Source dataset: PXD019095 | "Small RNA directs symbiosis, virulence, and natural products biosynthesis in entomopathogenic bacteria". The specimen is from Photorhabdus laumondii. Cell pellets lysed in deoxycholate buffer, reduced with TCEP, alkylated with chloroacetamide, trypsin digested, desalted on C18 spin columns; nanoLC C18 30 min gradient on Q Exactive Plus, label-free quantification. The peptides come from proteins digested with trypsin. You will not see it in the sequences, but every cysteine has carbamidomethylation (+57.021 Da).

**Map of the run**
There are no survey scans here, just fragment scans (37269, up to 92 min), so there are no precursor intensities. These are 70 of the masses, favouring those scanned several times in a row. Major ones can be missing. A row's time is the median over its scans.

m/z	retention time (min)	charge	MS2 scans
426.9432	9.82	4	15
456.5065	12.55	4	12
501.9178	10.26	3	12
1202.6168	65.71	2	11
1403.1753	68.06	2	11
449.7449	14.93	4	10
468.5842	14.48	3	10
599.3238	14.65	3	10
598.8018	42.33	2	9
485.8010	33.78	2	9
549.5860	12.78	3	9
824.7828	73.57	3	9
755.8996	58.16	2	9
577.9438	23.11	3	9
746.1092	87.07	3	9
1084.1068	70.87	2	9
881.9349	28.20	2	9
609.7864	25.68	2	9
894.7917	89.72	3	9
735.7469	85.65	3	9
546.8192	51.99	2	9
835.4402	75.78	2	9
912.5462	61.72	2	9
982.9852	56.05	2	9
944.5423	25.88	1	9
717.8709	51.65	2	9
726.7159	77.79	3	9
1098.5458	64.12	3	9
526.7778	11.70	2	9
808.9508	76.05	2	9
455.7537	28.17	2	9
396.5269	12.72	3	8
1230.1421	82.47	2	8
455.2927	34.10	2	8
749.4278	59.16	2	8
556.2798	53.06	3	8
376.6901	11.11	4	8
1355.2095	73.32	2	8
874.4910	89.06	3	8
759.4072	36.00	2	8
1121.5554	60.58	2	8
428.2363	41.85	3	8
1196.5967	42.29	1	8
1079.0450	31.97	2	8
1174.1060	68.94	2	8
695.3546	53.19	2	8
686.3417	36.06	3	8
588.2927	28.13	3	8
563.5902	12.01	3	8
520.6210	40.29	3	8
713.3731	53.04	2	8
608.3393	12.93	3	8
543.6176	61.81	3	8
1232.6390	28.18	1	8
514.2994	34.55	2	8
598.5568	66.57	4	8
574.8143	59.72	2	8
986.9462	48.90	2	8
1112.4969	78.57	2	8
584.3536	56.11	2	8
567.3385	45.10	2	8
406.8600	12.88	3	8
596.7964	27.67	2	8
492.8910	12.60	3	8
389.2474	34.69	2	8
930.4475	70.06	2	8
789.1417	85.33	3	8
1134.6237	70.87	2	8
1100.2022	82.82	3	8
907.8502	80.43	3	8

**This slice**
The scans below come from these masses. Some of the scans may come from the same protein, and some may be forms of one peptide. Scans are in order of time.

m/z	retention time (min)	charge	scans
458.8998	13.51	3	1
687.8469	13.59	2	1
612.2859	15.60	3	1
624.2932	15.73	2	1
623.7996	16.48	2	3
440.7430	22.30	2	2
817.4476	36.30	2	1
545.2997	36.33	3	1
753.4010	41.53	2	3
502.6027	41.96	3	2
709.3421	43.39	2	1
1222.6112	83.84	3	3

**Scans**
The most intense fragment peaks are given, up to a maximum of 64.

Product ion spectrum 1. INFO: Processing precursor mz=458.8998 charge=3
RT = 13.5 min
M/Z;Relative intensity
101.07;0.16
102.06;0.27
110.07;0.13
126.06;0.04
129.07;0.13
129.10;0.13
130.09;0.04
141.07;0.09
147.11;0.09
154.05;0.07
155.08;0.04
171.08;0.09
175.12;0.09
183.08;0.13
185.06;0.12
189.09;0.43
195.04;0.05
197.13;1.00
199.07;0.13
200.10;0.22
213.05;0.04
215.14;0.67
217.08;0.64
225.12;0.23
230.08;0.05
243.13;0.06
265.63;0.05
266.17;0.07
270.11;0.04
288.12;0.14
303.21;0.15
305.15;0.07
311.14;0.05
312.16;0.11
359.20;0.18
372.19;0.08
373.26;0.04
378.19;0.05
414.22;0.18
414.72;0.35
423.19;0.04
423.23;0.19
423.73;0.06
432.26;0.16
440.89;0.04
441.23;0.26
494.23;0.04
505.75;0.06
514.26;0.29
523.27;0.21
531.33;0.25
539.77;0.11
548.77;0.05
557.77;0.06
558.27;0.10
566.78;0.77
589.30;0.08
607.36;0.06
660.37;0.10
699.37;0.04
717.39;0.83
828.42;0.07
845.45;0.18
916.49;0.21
Peak assignments: 147.11 y1; 303.21 y2; 432.26 y3; 531.33 y4; 266.17 y4^2+; 660.37 y5; 717.39 y6; 359.20 y6^2+; 845.45 y7; 423.23 y7^2+; 916.49 y8; 523.27 y9^2+; 566.78 y10^2+; 378.19 y10^3+; 243.13 b2; 129.10 y1-H2O; 130.09 y1-NH3; 828.42 y7-NH3; 414.22 y7-H2O^2+; 414.72 y7-NH3^2+; 514.26 y9-H2O^2+; 557.77 y10-H2O^2+; 558.27 y10-NH3^2+; 225.12 b2-H2O; 312.16 b3-H2O; 102.06 a1; 215.14 a2; 189.09 int. SE-CO; 199.07 int. SE-H2O; 200.10 int. AQ; 217.08 int. SE; 270.11 int. SEA-H2O; 288.12 int. SEA; 101.07 imm. Q; 423.73 y7^2+ isotope
Matches:
#1 ELSEAQGEVERK [confident, 99%]

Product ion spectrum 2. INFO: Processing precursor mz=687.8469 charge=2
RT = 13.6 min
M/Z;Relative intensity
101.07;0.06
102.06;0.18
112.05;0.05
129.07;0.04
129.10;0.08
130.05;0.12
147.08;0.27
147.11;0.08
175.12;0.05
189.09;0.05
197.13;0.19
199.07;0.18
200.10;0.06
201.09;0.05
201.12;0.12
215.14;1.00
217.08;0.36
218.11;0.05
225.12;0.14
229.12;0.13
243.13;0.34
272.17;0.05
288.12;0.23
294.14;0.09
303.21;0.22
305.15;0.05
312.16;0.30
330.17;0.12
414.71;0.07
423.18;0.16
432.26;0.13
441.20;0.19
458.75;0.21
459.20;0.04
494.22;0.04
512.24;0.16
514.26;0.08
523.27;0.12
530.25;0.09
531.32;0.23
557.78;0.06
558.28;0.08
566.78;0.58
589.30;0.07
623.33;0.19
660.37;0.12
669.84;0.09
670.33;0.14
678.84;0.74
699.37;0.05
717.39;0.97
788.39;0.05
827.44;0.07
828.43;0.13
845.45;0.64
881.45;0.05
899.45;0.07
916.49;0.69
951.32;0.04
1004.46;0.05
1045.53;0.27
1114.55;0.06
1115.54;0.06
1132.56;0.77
The same neutral mass as scan 1, at another charge and at about the same time. Shared peaks include scan 1's y3, y4, y5, y6, y7, y8, y9^2+ and y10^2+.
Peak assignments: 147.11 y1; 303.21 y2; 432.26 y3; 531.32 y4; 660.37 y5; 717.39 y6; 845.45 y7; 916.49 y8; 458.75 y8^2+; 1045.53 y9; 523.27 y9^2+; 1132.56 y10; 566.78 y10^2+; 623.33 y11^2+; 243.13 b2; 330.17 b3; 459.20 b4; 530.25 b5; 129.10 y1-H2O; 699.37 y6-H2O; 827.44 y7-H2O; 828.43 y7-NH3; 414.71 y7-NH3^2+; 899.45 y8-NH3; 514.26 y9-H2O^2+; 1114.55 y10-H2O; 1115.54 y10-NH3; 557.78 y10-H2O^2+; 225.12 b2-H2O; 312.16 b3-H2O; 441.20 b4-H2O; 512.24 b5-H2O; 102.06 a1; 215.14 a2; 678.84 precursor-H2O^2+; 189.09 int. SE-CO; 199.07 int. SE-H2O; 200.10 int. AQ; 201.09 int. EA; 201.12 int. LS; 217.08 int. SE; 229.12 int. EV; 288.12 int. SEA; 101.07 imm. Q; 558.28 y10-H2O^2+ isotope
Matches:
#1 ELSEAQGEVERK [confident, 99%]

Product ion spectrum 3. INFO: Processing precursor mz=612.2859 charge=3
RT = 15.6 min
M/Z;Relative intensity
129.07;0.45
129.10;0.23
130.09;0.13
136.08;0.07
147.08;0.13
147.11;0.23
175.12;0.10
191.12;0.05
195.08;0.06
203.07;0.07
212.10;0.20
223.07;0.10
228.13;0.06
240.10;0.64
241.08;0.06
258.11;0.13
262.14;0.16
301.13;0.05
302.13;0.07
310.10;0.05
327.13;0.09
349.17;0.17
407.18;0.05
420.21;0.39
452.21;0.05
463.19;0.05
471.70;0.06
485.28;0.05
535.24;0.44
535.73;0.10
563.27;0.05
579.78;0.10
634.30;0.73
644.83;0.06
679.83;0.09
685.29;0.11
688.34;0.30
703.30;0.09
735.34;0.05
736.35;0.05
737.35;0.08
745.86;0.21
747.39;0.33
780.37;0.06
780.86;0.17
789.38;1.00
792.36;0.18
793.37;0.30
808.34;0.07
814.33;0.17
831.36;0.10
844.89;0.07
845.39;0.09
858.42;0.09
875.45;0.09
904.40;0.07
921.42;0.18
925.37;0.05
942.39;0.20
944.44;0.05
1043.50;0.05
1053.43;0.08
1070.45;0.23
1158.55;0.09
Peak assignments: 147.11 y1; 262.14 y2; 349.17 y3; 420.21 y4; 535.24 y5; 634.30 y6; 747.39 y7; 875.45 y8; 644.83 y11^2+; 688.34 y12^2+; 745.86 y13^2+; 789.38 y14^2+; 258.11 b2; 703.30 b6; 129.10 y1-H2O; 130.09 y1-NH3; 858.42 y8-NH3; 679.83 y12-NH3^2+; 737.35 y13-NH3^2+; 780.37 y14-H2O^2+; 780.86 y14-NH3^2+; 240.10 b2-H2O; 241.08 b2-NH3; 327.13 b3-H2O; 685.29 b6-H2O; 814.33 b7-H2O; 942.39 b8-H2O; 471.70 b8-H2O^2+; 1070.45 b9-H2O; 535.73 b9-H2O^2+; 203.07 int. SD
Matches:
#1 EQSDSREQQIVDASDK [confident, 99%]

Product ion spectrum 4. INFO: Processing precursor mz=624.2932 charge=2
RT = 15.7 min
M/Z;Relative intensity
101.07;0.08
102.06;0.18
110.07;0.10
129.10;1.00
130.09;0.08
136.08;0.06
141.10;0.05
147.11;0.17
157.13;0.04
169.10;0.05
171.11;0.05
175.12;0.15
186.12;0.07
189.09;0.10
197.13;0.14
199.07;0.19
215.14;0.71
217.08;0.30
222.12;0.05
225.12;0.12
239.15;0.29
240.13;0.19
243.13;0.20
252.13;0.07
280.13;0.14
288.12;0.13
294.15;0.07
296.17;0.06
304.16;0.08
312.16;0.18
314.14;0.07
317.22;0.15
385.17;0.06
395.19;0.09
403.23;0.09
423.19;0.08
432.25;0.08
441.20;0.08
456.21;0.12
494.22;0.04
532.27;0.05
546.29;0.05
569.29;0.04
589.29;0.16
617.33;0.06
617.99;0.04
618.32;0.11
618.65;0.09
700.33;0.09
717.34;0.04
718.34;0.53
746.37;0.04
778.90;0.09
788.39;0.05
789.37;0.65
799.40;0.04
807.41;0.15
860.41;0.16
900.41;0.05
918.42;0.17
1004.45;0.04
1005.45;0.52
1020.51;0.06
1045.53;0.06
Peak assignments: 175.12 y1; 304.16 y2; 403.23 y3; 532.27 y4; 589.29 y5; 718.34 y6; 789.37 y7; 395.19 y7^2+; 918.42 y8; 1005.45 y9; 243.13 b2; 700.33 y6-H2O; 900.41 y8-H2O; 494.22 y9-H2O^2+; 225.12 b2-H2O; 312.16 b3-H2O; 441.20 b4-H2O; 102.06 a1; 215.14 a2; 189.09 int. SE-CO; 199.07 int. SE-H2O; 217.08 int. SE; 288.12 int. SEA
Matches:
#1 ELSEAQ(+0.98)GEVER [tentative, 40%]

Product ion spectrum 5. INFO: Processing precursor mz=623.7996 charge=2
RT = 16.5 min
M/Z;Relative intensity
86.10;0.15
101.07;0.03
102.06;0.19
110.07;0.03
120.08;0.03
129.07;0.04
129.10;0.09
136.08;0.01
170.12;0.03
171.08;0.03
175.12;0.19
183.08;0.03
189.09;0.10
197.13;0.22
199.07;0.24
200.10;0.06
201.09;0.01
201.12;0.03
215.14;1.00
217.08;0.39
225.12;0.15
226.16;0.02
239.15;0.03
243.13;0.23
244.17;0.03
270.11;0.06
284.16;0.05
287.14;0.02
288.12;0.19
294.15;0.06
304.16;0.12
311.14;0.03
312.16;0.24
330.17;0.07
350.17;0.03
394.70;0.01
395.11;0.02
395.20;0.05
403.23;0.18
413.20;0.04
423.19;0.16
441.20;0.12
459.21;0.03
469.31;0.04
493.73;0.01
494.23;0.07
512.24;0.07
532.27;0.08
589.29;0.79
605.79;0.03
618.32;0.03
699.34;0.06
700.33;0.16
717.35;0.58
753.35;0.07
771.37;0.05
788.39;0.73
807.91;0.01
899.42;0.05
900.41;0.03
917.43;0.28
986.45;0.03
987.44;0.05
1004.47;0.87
Against scan 1, the neutral mass is about 128.09 Da lighter. Shared peaks include scan 1's b2. Shifted by that mass: that scan's y2 to 175.12 (y1 here), y3 to 304.16 (y2 here), y4 to 403.23 (y3 here), y5 to 532.27 (y4 here), y6 to 589.29 (y5 here).
Peak assignments: 175.12 y1; 304.16 y2; 403.23 y3; 532.27 y4; 589.29 y5; 717.35 y6; 788.39 y7; 394.70 y7^2+; 917.43 y8; 1004.47 y9; 243.13 b2; 330.17 b3; 459.21 b4; 287.14 y2-NH3; 700.33 y6-NH3; 350.17 y6-H2O^2+; 771.37 y7-NH3; 899.42 y8-H2O; 900.41 y8-NH3; 986.45 y9-H2O; 987.44 y9-NH3; 493.73 y9-H2O^2+; 494.23 y9-NH3^2+; 225.12 b2-H2O; 312.16 b3-H2O; 441.20 b4-H2O; 512.24 b5-H2O; 102.06 a1; 215.14 a2; 183.08 int. EA-H2O; 189.09 int. SE-CO; 199.07 int. SE-H2O; 200.10 int. AQ; 201.09 int. EA; 201.12 int. LS; 217.08 int. SE; 270.11 int. SEA-H2O; 288.12 int. SEA; 86.10 imm. L/I; 101.07 imm. Q
Matches:
#1 ELSEAQGEVER [confident, 99%]

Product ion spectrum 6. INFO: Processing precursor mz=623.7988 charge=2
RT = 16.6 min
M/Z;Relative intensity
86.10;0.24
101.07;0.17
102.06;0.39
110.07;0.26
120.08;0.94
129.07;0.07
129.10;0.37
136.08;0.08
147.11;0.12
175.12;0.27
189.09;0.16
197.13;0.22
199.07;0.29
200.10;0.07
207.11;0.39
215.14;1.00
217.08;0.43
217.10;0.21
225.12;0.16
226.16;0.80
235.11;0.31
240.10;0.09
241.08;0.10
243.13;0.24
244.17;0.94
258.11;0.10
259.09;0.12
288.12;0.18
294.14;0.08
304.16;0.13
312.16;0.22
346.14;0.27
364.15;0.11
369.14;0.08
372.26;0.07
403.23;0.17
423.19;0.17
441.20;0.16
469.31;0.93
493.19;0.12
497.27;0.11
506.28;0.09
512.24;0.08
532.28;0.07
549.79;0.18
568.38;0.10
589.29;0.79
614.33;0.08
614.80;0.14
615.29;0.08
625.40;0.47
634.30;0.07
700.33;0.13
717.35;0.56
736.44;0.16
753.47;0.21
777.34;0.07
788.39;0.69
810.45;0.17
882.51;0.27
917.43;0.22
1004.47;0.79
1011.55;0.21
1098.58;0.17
The same precursor as scan 5 and at about the same time. The peaks in common include that scan's y2, y3, y4, y5, y6, y7, y8 and y9.
Peak assignments: 175.12 y1; 304.16 y2; 403.23 y3; 532.28 y4; 589.29 y5; 717.35 y6; 788.39 y7; 917.43 y8; 1004.47 y9; 243.13 b2; 700.33 y6-NH3; 225.12 b2-H2O; 312.16 b3-H2O; 441.20 b4-H2O; 512.24 b5-H2O; 102.06 a1; 215.14 a2; 615.29 precursor-NH3^2+; 288.12 int. SEA; 86.10 imm. L/I; 101.07 imm. Q
Matches:
#1 ELSEAQGEVER [confident, 99%]
Probably co-isolated: FSEEQGVPKPK (2+), giving 147.11 y1; 235.11 b2; 244.17 y2; 364.15 b3; 372.26 y3; 469.31 y4; 493.19 b4; 568.38 y5; 625.40 y6; 753.47 y7; 777.34 b7; 882.51 y8; 1011.55 y9; 1098.58 y10

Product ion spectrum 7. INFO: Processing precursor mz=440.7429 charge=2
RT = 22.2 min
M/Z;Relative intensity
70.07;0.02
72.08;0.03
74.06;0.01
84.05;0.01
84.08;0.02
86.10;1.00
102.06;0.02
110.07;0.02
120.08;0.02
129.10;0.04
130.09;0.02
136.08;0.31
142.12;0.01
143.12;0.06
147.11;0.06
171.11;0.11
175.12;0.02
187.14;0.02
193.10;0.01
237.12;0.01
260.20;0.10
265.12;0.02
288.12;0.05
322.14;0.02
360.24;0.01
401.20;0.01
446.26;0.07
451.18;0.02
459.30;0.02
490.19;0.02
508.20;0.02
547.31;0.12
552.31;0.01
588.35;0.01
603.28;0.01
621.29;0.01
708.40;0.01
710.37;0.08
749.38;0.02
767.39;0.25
Peak assignments: 147.11 y1; 260.20 y2; 446.26 y4; 547.31 y5; 710.37 y6; 767.39 y7; 171.11 b2; 621.29 b6; 129.10 y1-H2O; 130.09 y1-NH3; 749.38 y7-H2O; 603.28 b6-H2O; 143.12 a2; 237.12 int. YT-CO; 265.12 int. YT; 288.12 int. TGE; 322.14 int. GYT; 401.20 int. TGEI; 451.18 int. YTGE; 74.06 imm. T; 84.05 imm. E-H2O; 84.08 imm. K-NH3; 86.10 imm. L/I; 102.06 imm. E; 136.08 imm. Y
Matches:
#1 LGYTGEIK [confident, 99%]

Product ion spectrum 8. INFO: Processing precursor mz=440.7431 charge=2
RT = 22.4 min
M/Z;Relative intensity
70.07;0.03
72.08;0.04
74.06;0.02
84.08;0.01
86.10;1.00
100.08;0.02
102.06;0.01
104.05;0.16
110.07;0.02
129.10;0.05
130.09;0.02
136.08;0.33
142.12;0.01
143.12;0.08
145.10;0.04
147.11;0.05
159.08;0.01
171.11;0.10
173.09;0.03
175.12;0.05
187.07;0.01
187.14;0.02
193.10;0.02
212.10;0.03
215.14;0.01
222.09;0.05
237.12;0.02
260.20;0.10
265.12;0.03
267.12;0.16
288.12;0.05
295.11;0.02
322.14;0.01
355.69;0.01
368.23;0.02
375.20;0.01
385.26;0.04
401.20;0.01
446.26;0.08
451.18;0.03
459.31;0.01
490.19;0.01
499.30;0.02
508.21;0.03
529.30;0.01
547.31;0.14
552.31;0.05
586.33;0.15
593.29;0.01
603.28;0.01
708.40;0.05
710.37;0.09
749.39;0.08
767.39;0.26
Same precursor as scan 7 and at about the same time. Shared peaks include scan 7's b2, y1, y2, y4, y5, y6 and y7.
Peak assignments: 147.11 y1; 260.20 y2; 446.26 y4; 547.31 y5; 710.37 y6; 355.69 y6^2+; 767.39 y7; 171.11 b2; 129.10 y1-H2O; 130.09 y1-NH3; 529.30 y5-H2O; 375.20 y7-H2O^2+; 603.28 b6-H2O; 143.12 a2; 159.08 int. TG; 187.07 int. GE; 237.12 int. YT-CO; 265.12 int. YT; 288.12 int. TGE; 322.14 int. GYT; 401.20 int. TGEI; 451.18 int. YTGE; 74.06 imm. T; 84.08 imm. K-NH3; 86.10 imm. L/I; 102.06 imm. E; 136.08 imm. Y
Matches:
#1 LGYTGEIK [confident, 99%]
Probably co-isolated: MYSNPLR (2+), giving 175.12 y1; 295.11 b2; 385.26 y3; 499.30 y4; 586.33 y5; 749.39 y6

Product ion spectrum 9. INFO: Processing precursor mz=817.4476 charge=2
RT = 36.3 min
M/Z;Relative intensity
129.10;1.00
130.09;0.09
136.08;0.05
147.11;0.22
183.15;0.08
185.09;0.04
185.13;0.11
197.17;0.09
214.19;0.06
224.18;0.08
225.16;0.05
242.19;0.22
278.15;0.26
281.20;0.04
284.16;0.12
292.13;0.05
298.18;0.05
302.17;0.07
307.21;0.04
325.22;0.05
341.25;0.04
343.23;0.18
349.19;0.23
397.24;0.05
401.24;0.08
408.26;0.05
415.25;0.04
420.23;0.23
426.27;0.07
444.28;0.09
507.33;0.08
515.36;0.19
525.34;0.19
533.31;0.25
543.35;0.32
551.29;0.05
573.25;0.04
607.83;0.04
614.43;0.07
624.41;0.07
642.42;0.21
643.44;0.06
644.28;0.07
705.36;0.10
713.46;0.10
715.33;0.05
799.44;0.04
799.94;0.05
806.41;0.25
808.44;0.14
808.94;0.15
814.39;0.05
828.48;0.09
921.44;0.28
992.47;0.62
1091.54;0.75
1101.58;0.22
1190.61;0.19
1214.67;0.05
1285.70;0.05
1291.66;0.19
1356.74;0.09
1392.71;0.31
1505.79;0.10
Peak assignments: 147.11 y1; 278.15 y2; 349.19 y3; 420.23 y4; 533.31 y5; 705.36 y7; 806.41 y8; 921.44 y9; 992.47 y10; 1091.54 y11; 1190.61 y12; 1291.66 y13; 1392.71 y14; 1505.79 y15; 242.19 b2; 343.23 b3; 444.28 b4; 543.35 b5; 642.42 b6; 713.46 b7; 828.48 b8; 1101.58 b11; 551.29 b11^2+; 1214.67 b12; 607.83 b12^2+; 1285.70 b13; 1356.74 b14; 129.10 y1-H2O; 130.09 y1-NH3; 224.18 b2-H2O; 225.16 b2-NH3; 325.22 b3-H2O; 426.27 b4-H2O; 525.34 b5-H2O; 624.41 b6-H2O; 214.19 a2; 515.36 a5; 614.43 a6; 808.44 precursor-H2O^2+; 185.13 int. IA; 284.16 int. TTV-H2O; 302.17 int. TTV; 401.24 int. TTVV; 415.25 int. LTTV; 808.94 precursor-H2O^2+ isotope
Matches:
#1 KLTTVVADTGDIAAMK [confident, 99%]

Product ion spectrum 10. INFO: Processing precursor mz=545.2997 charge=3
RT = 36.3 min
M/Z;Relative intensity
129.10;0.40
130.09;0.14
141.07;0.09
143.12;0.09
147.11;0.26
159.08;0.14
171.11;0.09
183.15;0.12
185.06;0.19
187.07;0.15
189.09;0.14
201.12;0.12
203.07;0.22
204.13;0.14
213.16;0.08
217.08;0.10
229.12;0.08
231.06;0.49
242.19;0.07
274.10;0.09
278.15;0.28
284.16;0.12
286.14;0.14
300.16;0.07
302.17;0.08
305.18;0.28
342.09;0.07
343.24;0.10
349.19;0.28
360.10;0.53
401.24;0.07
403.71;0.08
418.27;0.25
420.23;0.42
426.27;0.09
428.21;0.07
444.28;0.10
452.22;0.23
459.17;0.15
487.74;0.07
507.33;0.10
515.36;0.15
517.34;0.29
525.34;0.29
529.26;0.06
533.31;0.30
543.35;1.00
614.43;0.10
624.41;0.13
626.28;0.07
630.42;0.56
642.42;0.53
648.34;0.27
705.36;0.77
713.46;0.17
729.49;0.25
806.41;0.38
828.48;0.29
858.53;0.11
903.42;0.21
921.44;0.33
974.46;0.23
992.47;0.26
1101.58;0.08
Same neutral mass as scan 9, in a different charge state and at about the same time. Shared peaks include scan 9's y2, y3, y4, y5, y7, y8, y9 and y10.
Peak assignments: 147.11 y1; 278.15 y2; 349.19 y3; 420.23 y4; 533.31 y5; 648.34 y6; 705.36 y7; 806.41 y8; 403.71 y8^2+; 921.44 y9; 992.47 y10; 242.19 b2; 343.24 b3; 444.28 b4; 543.35 b5; 642.42 b6; 713.46 b7; 828.48 b8; 1101.58 b11; 129.10 y1-H2O; 130.09 y1-NH3; 903.42 y9-H2O; 452.22 y9-H2O^2+; 974.46 y10-H2O; 487.74 y10-H2O^2+; 426.27 b4-H2O; 525.34 b5-H2O; 624.41 b6-H2O; 515.36 a5; 614.43 a6; 141.07 int. TG-H2O; 143.12 int. VA-CO; 159.08 int. TG; 171.11 int. VA; 187.07 int. AD; 189.09 int. DT-CO; 201.12 int. TV; 217.08 int. DT; 229.12 int. DI; 274.10 int. DTG; 284.16 int. TTV-H2O; 286.14 int. VAD; 300.16 int. DIA; 302.17 int. TTV; 401.24 int. TTVV
Matches:
#1 KLTTVVADTGDIAAMK [confident, 99%]
Probably co-isolated: DDEVIVLTGK (2+), giving 204.13 y2; 231.06 b2; 305.18 y3; 360.10 b3; 418.27 y4; 459.17 b4; 517.34 y5; 630.42 y6; 729.49 y7; 858.53 y8

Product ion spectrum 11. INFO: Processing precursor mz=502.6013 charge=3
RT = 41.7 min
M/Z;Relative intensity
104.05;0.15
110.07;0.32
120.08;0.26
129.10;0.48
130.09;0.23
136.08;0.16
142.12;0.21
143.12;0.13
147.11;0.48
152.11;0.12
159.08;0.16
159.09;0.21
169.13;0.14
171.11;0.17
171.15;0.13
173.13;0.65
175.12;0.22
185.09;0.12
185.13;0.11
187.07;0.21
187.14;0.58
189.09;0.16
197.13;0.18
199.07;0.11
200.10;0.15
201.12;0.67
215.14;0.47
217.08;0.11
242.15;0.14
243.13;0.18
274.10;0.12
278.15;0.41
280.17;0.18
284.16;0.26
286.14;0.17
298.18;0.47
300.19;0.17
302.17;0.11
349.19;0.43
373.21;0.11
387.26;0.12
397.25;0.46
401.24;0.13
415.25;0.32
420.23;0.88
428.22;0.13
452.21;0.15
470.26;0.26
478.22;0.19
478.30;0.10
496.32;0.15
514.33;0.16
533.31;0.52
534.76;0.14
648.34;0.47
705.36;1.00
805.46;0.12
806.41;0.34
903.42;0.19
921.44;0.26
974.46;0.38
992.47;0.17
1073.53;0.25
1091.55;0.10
Against scan 10, this peptide measures about 128.10 Da lighter. The peaks in common include scan 10's y3, y4, y5, y6, y7, y8, y9 and y10. Shifted by that mass: that scan's b3 to 215.14 (b2 here), b5 to 415.25 (b4 here), b6 to 514.33 (b5 here).
Peak assignments: 147.11 y1; 278.15 y2; 349.19 y3; 420.23 y4; 533.31 y5; 648.34 y6; 705.36 y7; 806.41 y8; 921.44 y9; 992.47 y10; 215.14 b2; 415.25 b4; 514.33 b5; 129.10 y1-H2O; 130.09 y1-NH3; 903.42 y9-H2O; 452.21 y9-H2O^2+; 974.46 y10-H2O; 1073.53 y11-H2O; 197.13 b2-H2O; 298.18 b3-H2O; 397.25 b4-H2O; 496.32 b5-H2O; 187.14 a2; 387.26 a4; 143.12 int. VA-CO; 159.08 int. TG; 171.11 int. VA; 173.13 int. TV-CO; 185.13 int. IA; 187.07 int. AD; 189.09 int. DT-CO; 199.07 int. DT-H2O; 201.12 int. TV; 217.08 int. DT; 274.10 int. DTG; 284.16 int. TTV-H2O; 286.14 int. VAD; 300.19 int. TVV; 302.17 int. TTV; 401.24 int. TTVV; 104.05 imm. M
Matches:
#1 LTTVVADTGDIAAMK [confident, 99%]

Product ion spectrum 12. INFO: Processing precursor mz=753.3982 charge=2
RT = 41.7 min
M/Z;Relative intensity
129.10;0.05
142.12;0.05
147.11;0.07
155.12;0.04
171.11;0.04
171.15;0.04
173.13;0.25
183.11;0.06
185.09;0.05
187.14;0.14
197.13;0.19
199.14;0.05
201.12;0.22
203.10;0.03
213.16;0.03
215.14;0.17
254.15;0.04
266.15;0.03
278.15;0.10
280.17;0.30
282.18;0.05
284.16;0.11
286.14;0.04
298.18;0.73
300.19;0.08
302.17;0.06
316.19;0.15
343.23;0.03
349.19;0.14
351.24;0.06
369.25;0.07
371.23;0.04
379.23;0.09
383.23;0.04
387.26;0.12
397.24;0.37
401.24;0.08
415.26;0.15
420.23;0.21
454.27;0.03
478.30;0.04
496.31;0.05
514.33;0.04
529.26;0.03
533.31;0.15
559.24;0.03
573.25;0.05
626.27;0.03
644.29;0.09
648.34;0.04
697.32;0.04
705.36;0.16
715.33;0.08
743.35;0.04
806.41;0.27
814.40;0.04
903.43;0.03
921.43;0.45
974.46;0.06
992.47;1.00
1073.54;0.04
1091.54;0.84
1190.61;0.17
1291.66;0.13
The same neutral mass as scan 11, in a different charge state and at about the same time. Recurring here: scan 11's y3, y4, y5, y6, y7, y8, y9 and y10.
Peak assignments: 147.11 y1; 278.15 y2; 349.19 y3; 420.23 y4; 533.31 y5; 648.34 y6; 705.36 y7; 806.41 y8; 921.43 y9; 992.47 y10; 1091.54 y11; 1190.61 y12; 1291.66 y13; 215.14 b2; 316.19 b3; 415.26 b4; 514.33 b5; 129.10 y1-H2O; 903.43 y9-H2O; 974.46 y10-H2O; 1073.54 y11-H2O; 197.13 b2-H2O; 298.18 b3-H2O; 397.24 b4-H2O; 496.31 b5-H2O; 187.14 a2; 387.26 a4; 171.11 int. VA; 171.15 int. VV-CO; 173.13 int. TV-CO; 183.11 int. TV-H2O; 185.09 int. TT-H2O; 199.14 int. VV; 201.12 int. TV; 203.10 int. TT; 282.18 int. TVV-H2O; 284.16 int. TTV-H2O; 286.14 int. VAD; 300.19 int. TVV; 302.17 int. TTV; 371.23 int. TVVA; 401.24 int. TTVV
Matches:
#1 LTTVVADTGDIAAMK [confident, 99%]

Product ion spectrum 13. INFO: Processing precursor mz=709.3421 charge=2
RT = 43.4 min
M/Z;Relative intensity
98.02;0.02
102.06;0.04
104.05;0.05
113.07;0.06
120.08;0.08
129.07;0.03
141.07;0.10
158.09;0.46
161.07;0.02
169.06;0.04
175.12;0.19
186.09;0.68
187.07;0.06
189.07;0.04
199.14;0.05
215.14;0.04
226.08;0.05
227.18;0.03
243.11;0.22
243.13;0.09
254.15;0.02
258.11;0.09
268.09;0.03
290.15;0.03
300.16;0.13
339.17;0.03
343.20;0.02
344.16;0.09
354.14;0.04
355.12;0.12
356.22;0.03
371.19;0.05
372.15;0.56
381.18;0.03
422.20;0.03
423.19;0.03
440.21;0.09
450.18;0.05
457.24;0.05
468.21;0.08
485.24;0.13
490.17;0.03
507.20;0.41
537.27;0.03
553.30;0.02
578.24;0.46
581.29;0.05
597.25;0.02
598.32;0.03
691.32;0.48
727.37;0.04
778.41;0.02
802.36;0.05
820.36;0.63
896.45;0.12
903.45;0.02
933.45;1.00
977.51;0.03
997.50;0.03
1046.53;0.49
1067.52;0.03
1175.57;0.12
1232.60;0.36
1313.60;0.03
Peak assignments: 175.12 y1; 290.15 y2; 450.18 y3; 507.20 y4; 578.24 y5; 691.32 y6; 820.36 y7; 933.45 y8; 1046.53 y9; 1175.57 y10; 1232.60 y11; 186.09 b2; 243.11 b3; 372.15 b4; 485.24 b5; 598.32 b6; 727.37 b7; 490.17 y4-NH3; 802.36 y7-H2O; 169.06 b2-NH3; 226.08 b3-NH3; 354.14 b4-H2O; 355.12 b4-NH3; 468.21 b5-NH3; 581.29 b6-NH3; 158.09 a2; 344.16 a4; 457.24 a5; 129.07 int. AG; 187.07 int. GE; 215.14 int. EI-CO; 227.18 int. IL; 243.13 int. EI; 258.11 int. AGE; 300.16 int. GEI; 356.22 int. EIL; 371.19 int. AGEI; 102.06 imm. E
Matches:
#1 NAGEILELAGCDR [confident, 99%]

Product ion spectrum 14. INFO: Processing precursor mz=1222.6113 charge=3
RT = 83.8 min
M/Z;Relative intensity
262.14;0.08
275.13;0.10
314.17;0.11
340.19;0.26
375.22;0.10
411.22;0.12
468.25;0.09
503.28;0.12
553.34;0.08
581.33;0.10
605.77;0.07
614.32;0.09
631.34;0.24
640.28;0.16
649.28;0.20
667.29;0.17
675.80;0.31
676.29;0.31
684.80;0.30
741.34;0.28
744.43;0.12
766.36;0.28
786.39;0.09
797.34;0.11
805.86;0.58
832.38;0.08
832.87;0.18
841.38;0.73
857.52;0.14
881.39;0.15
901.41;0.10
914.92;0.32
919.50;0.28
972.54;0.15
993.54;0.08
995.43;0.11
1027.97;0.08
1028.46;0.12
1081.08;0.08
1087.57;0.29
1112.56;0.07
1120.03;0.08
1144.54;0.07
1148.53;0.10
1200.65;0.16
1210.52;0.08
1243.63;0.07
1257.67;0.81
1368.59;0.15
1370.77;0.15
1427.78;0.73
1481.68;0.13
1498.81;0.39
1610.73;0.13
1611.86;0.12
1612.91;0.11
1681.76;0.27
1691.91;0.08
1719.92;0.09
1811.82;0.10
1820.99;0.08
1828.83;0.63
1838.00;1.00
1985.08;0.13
Peak assignments: none made
Matches: not identified

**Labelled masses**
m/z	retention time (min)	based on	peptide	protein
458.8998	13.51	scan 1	ELSEAQGEVERK	tal
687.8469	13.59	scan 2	ELSEAQGEVERK	tal
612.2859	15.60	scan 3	EQSDSREQQIVDASDK	tal
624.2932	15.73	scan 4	ELSEAQ(+0.98)GEVER (only a guess)	tal, if the peptide is right
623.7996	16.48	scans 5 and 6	ELSEAQGEVER	tal
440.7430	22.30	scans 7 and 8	LGYTGEIK	a variant or close relative of tal
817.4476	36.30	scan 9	KLTTVVADTGDIAAMK	tal
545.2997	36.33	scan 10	KLTTVVADTGDIAAMK	tal
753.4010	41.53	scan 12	LTTVVADTGDIAAMK	tal
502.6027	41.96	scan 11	LTTVVADTGDIAAMK	tal
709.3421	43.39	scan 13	NAGEILELAGCDR	a variant or close relative of tal
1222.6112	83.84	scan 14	unknown	-

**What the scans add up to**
- Scans 1, 2, 3, 5, 6, 7, 8, 9, 10, 11, 12 and 13: 7 peptides of Transaldolase (tal, Q7N8Z1) or of its close relatives. Scan 4 may belong here too.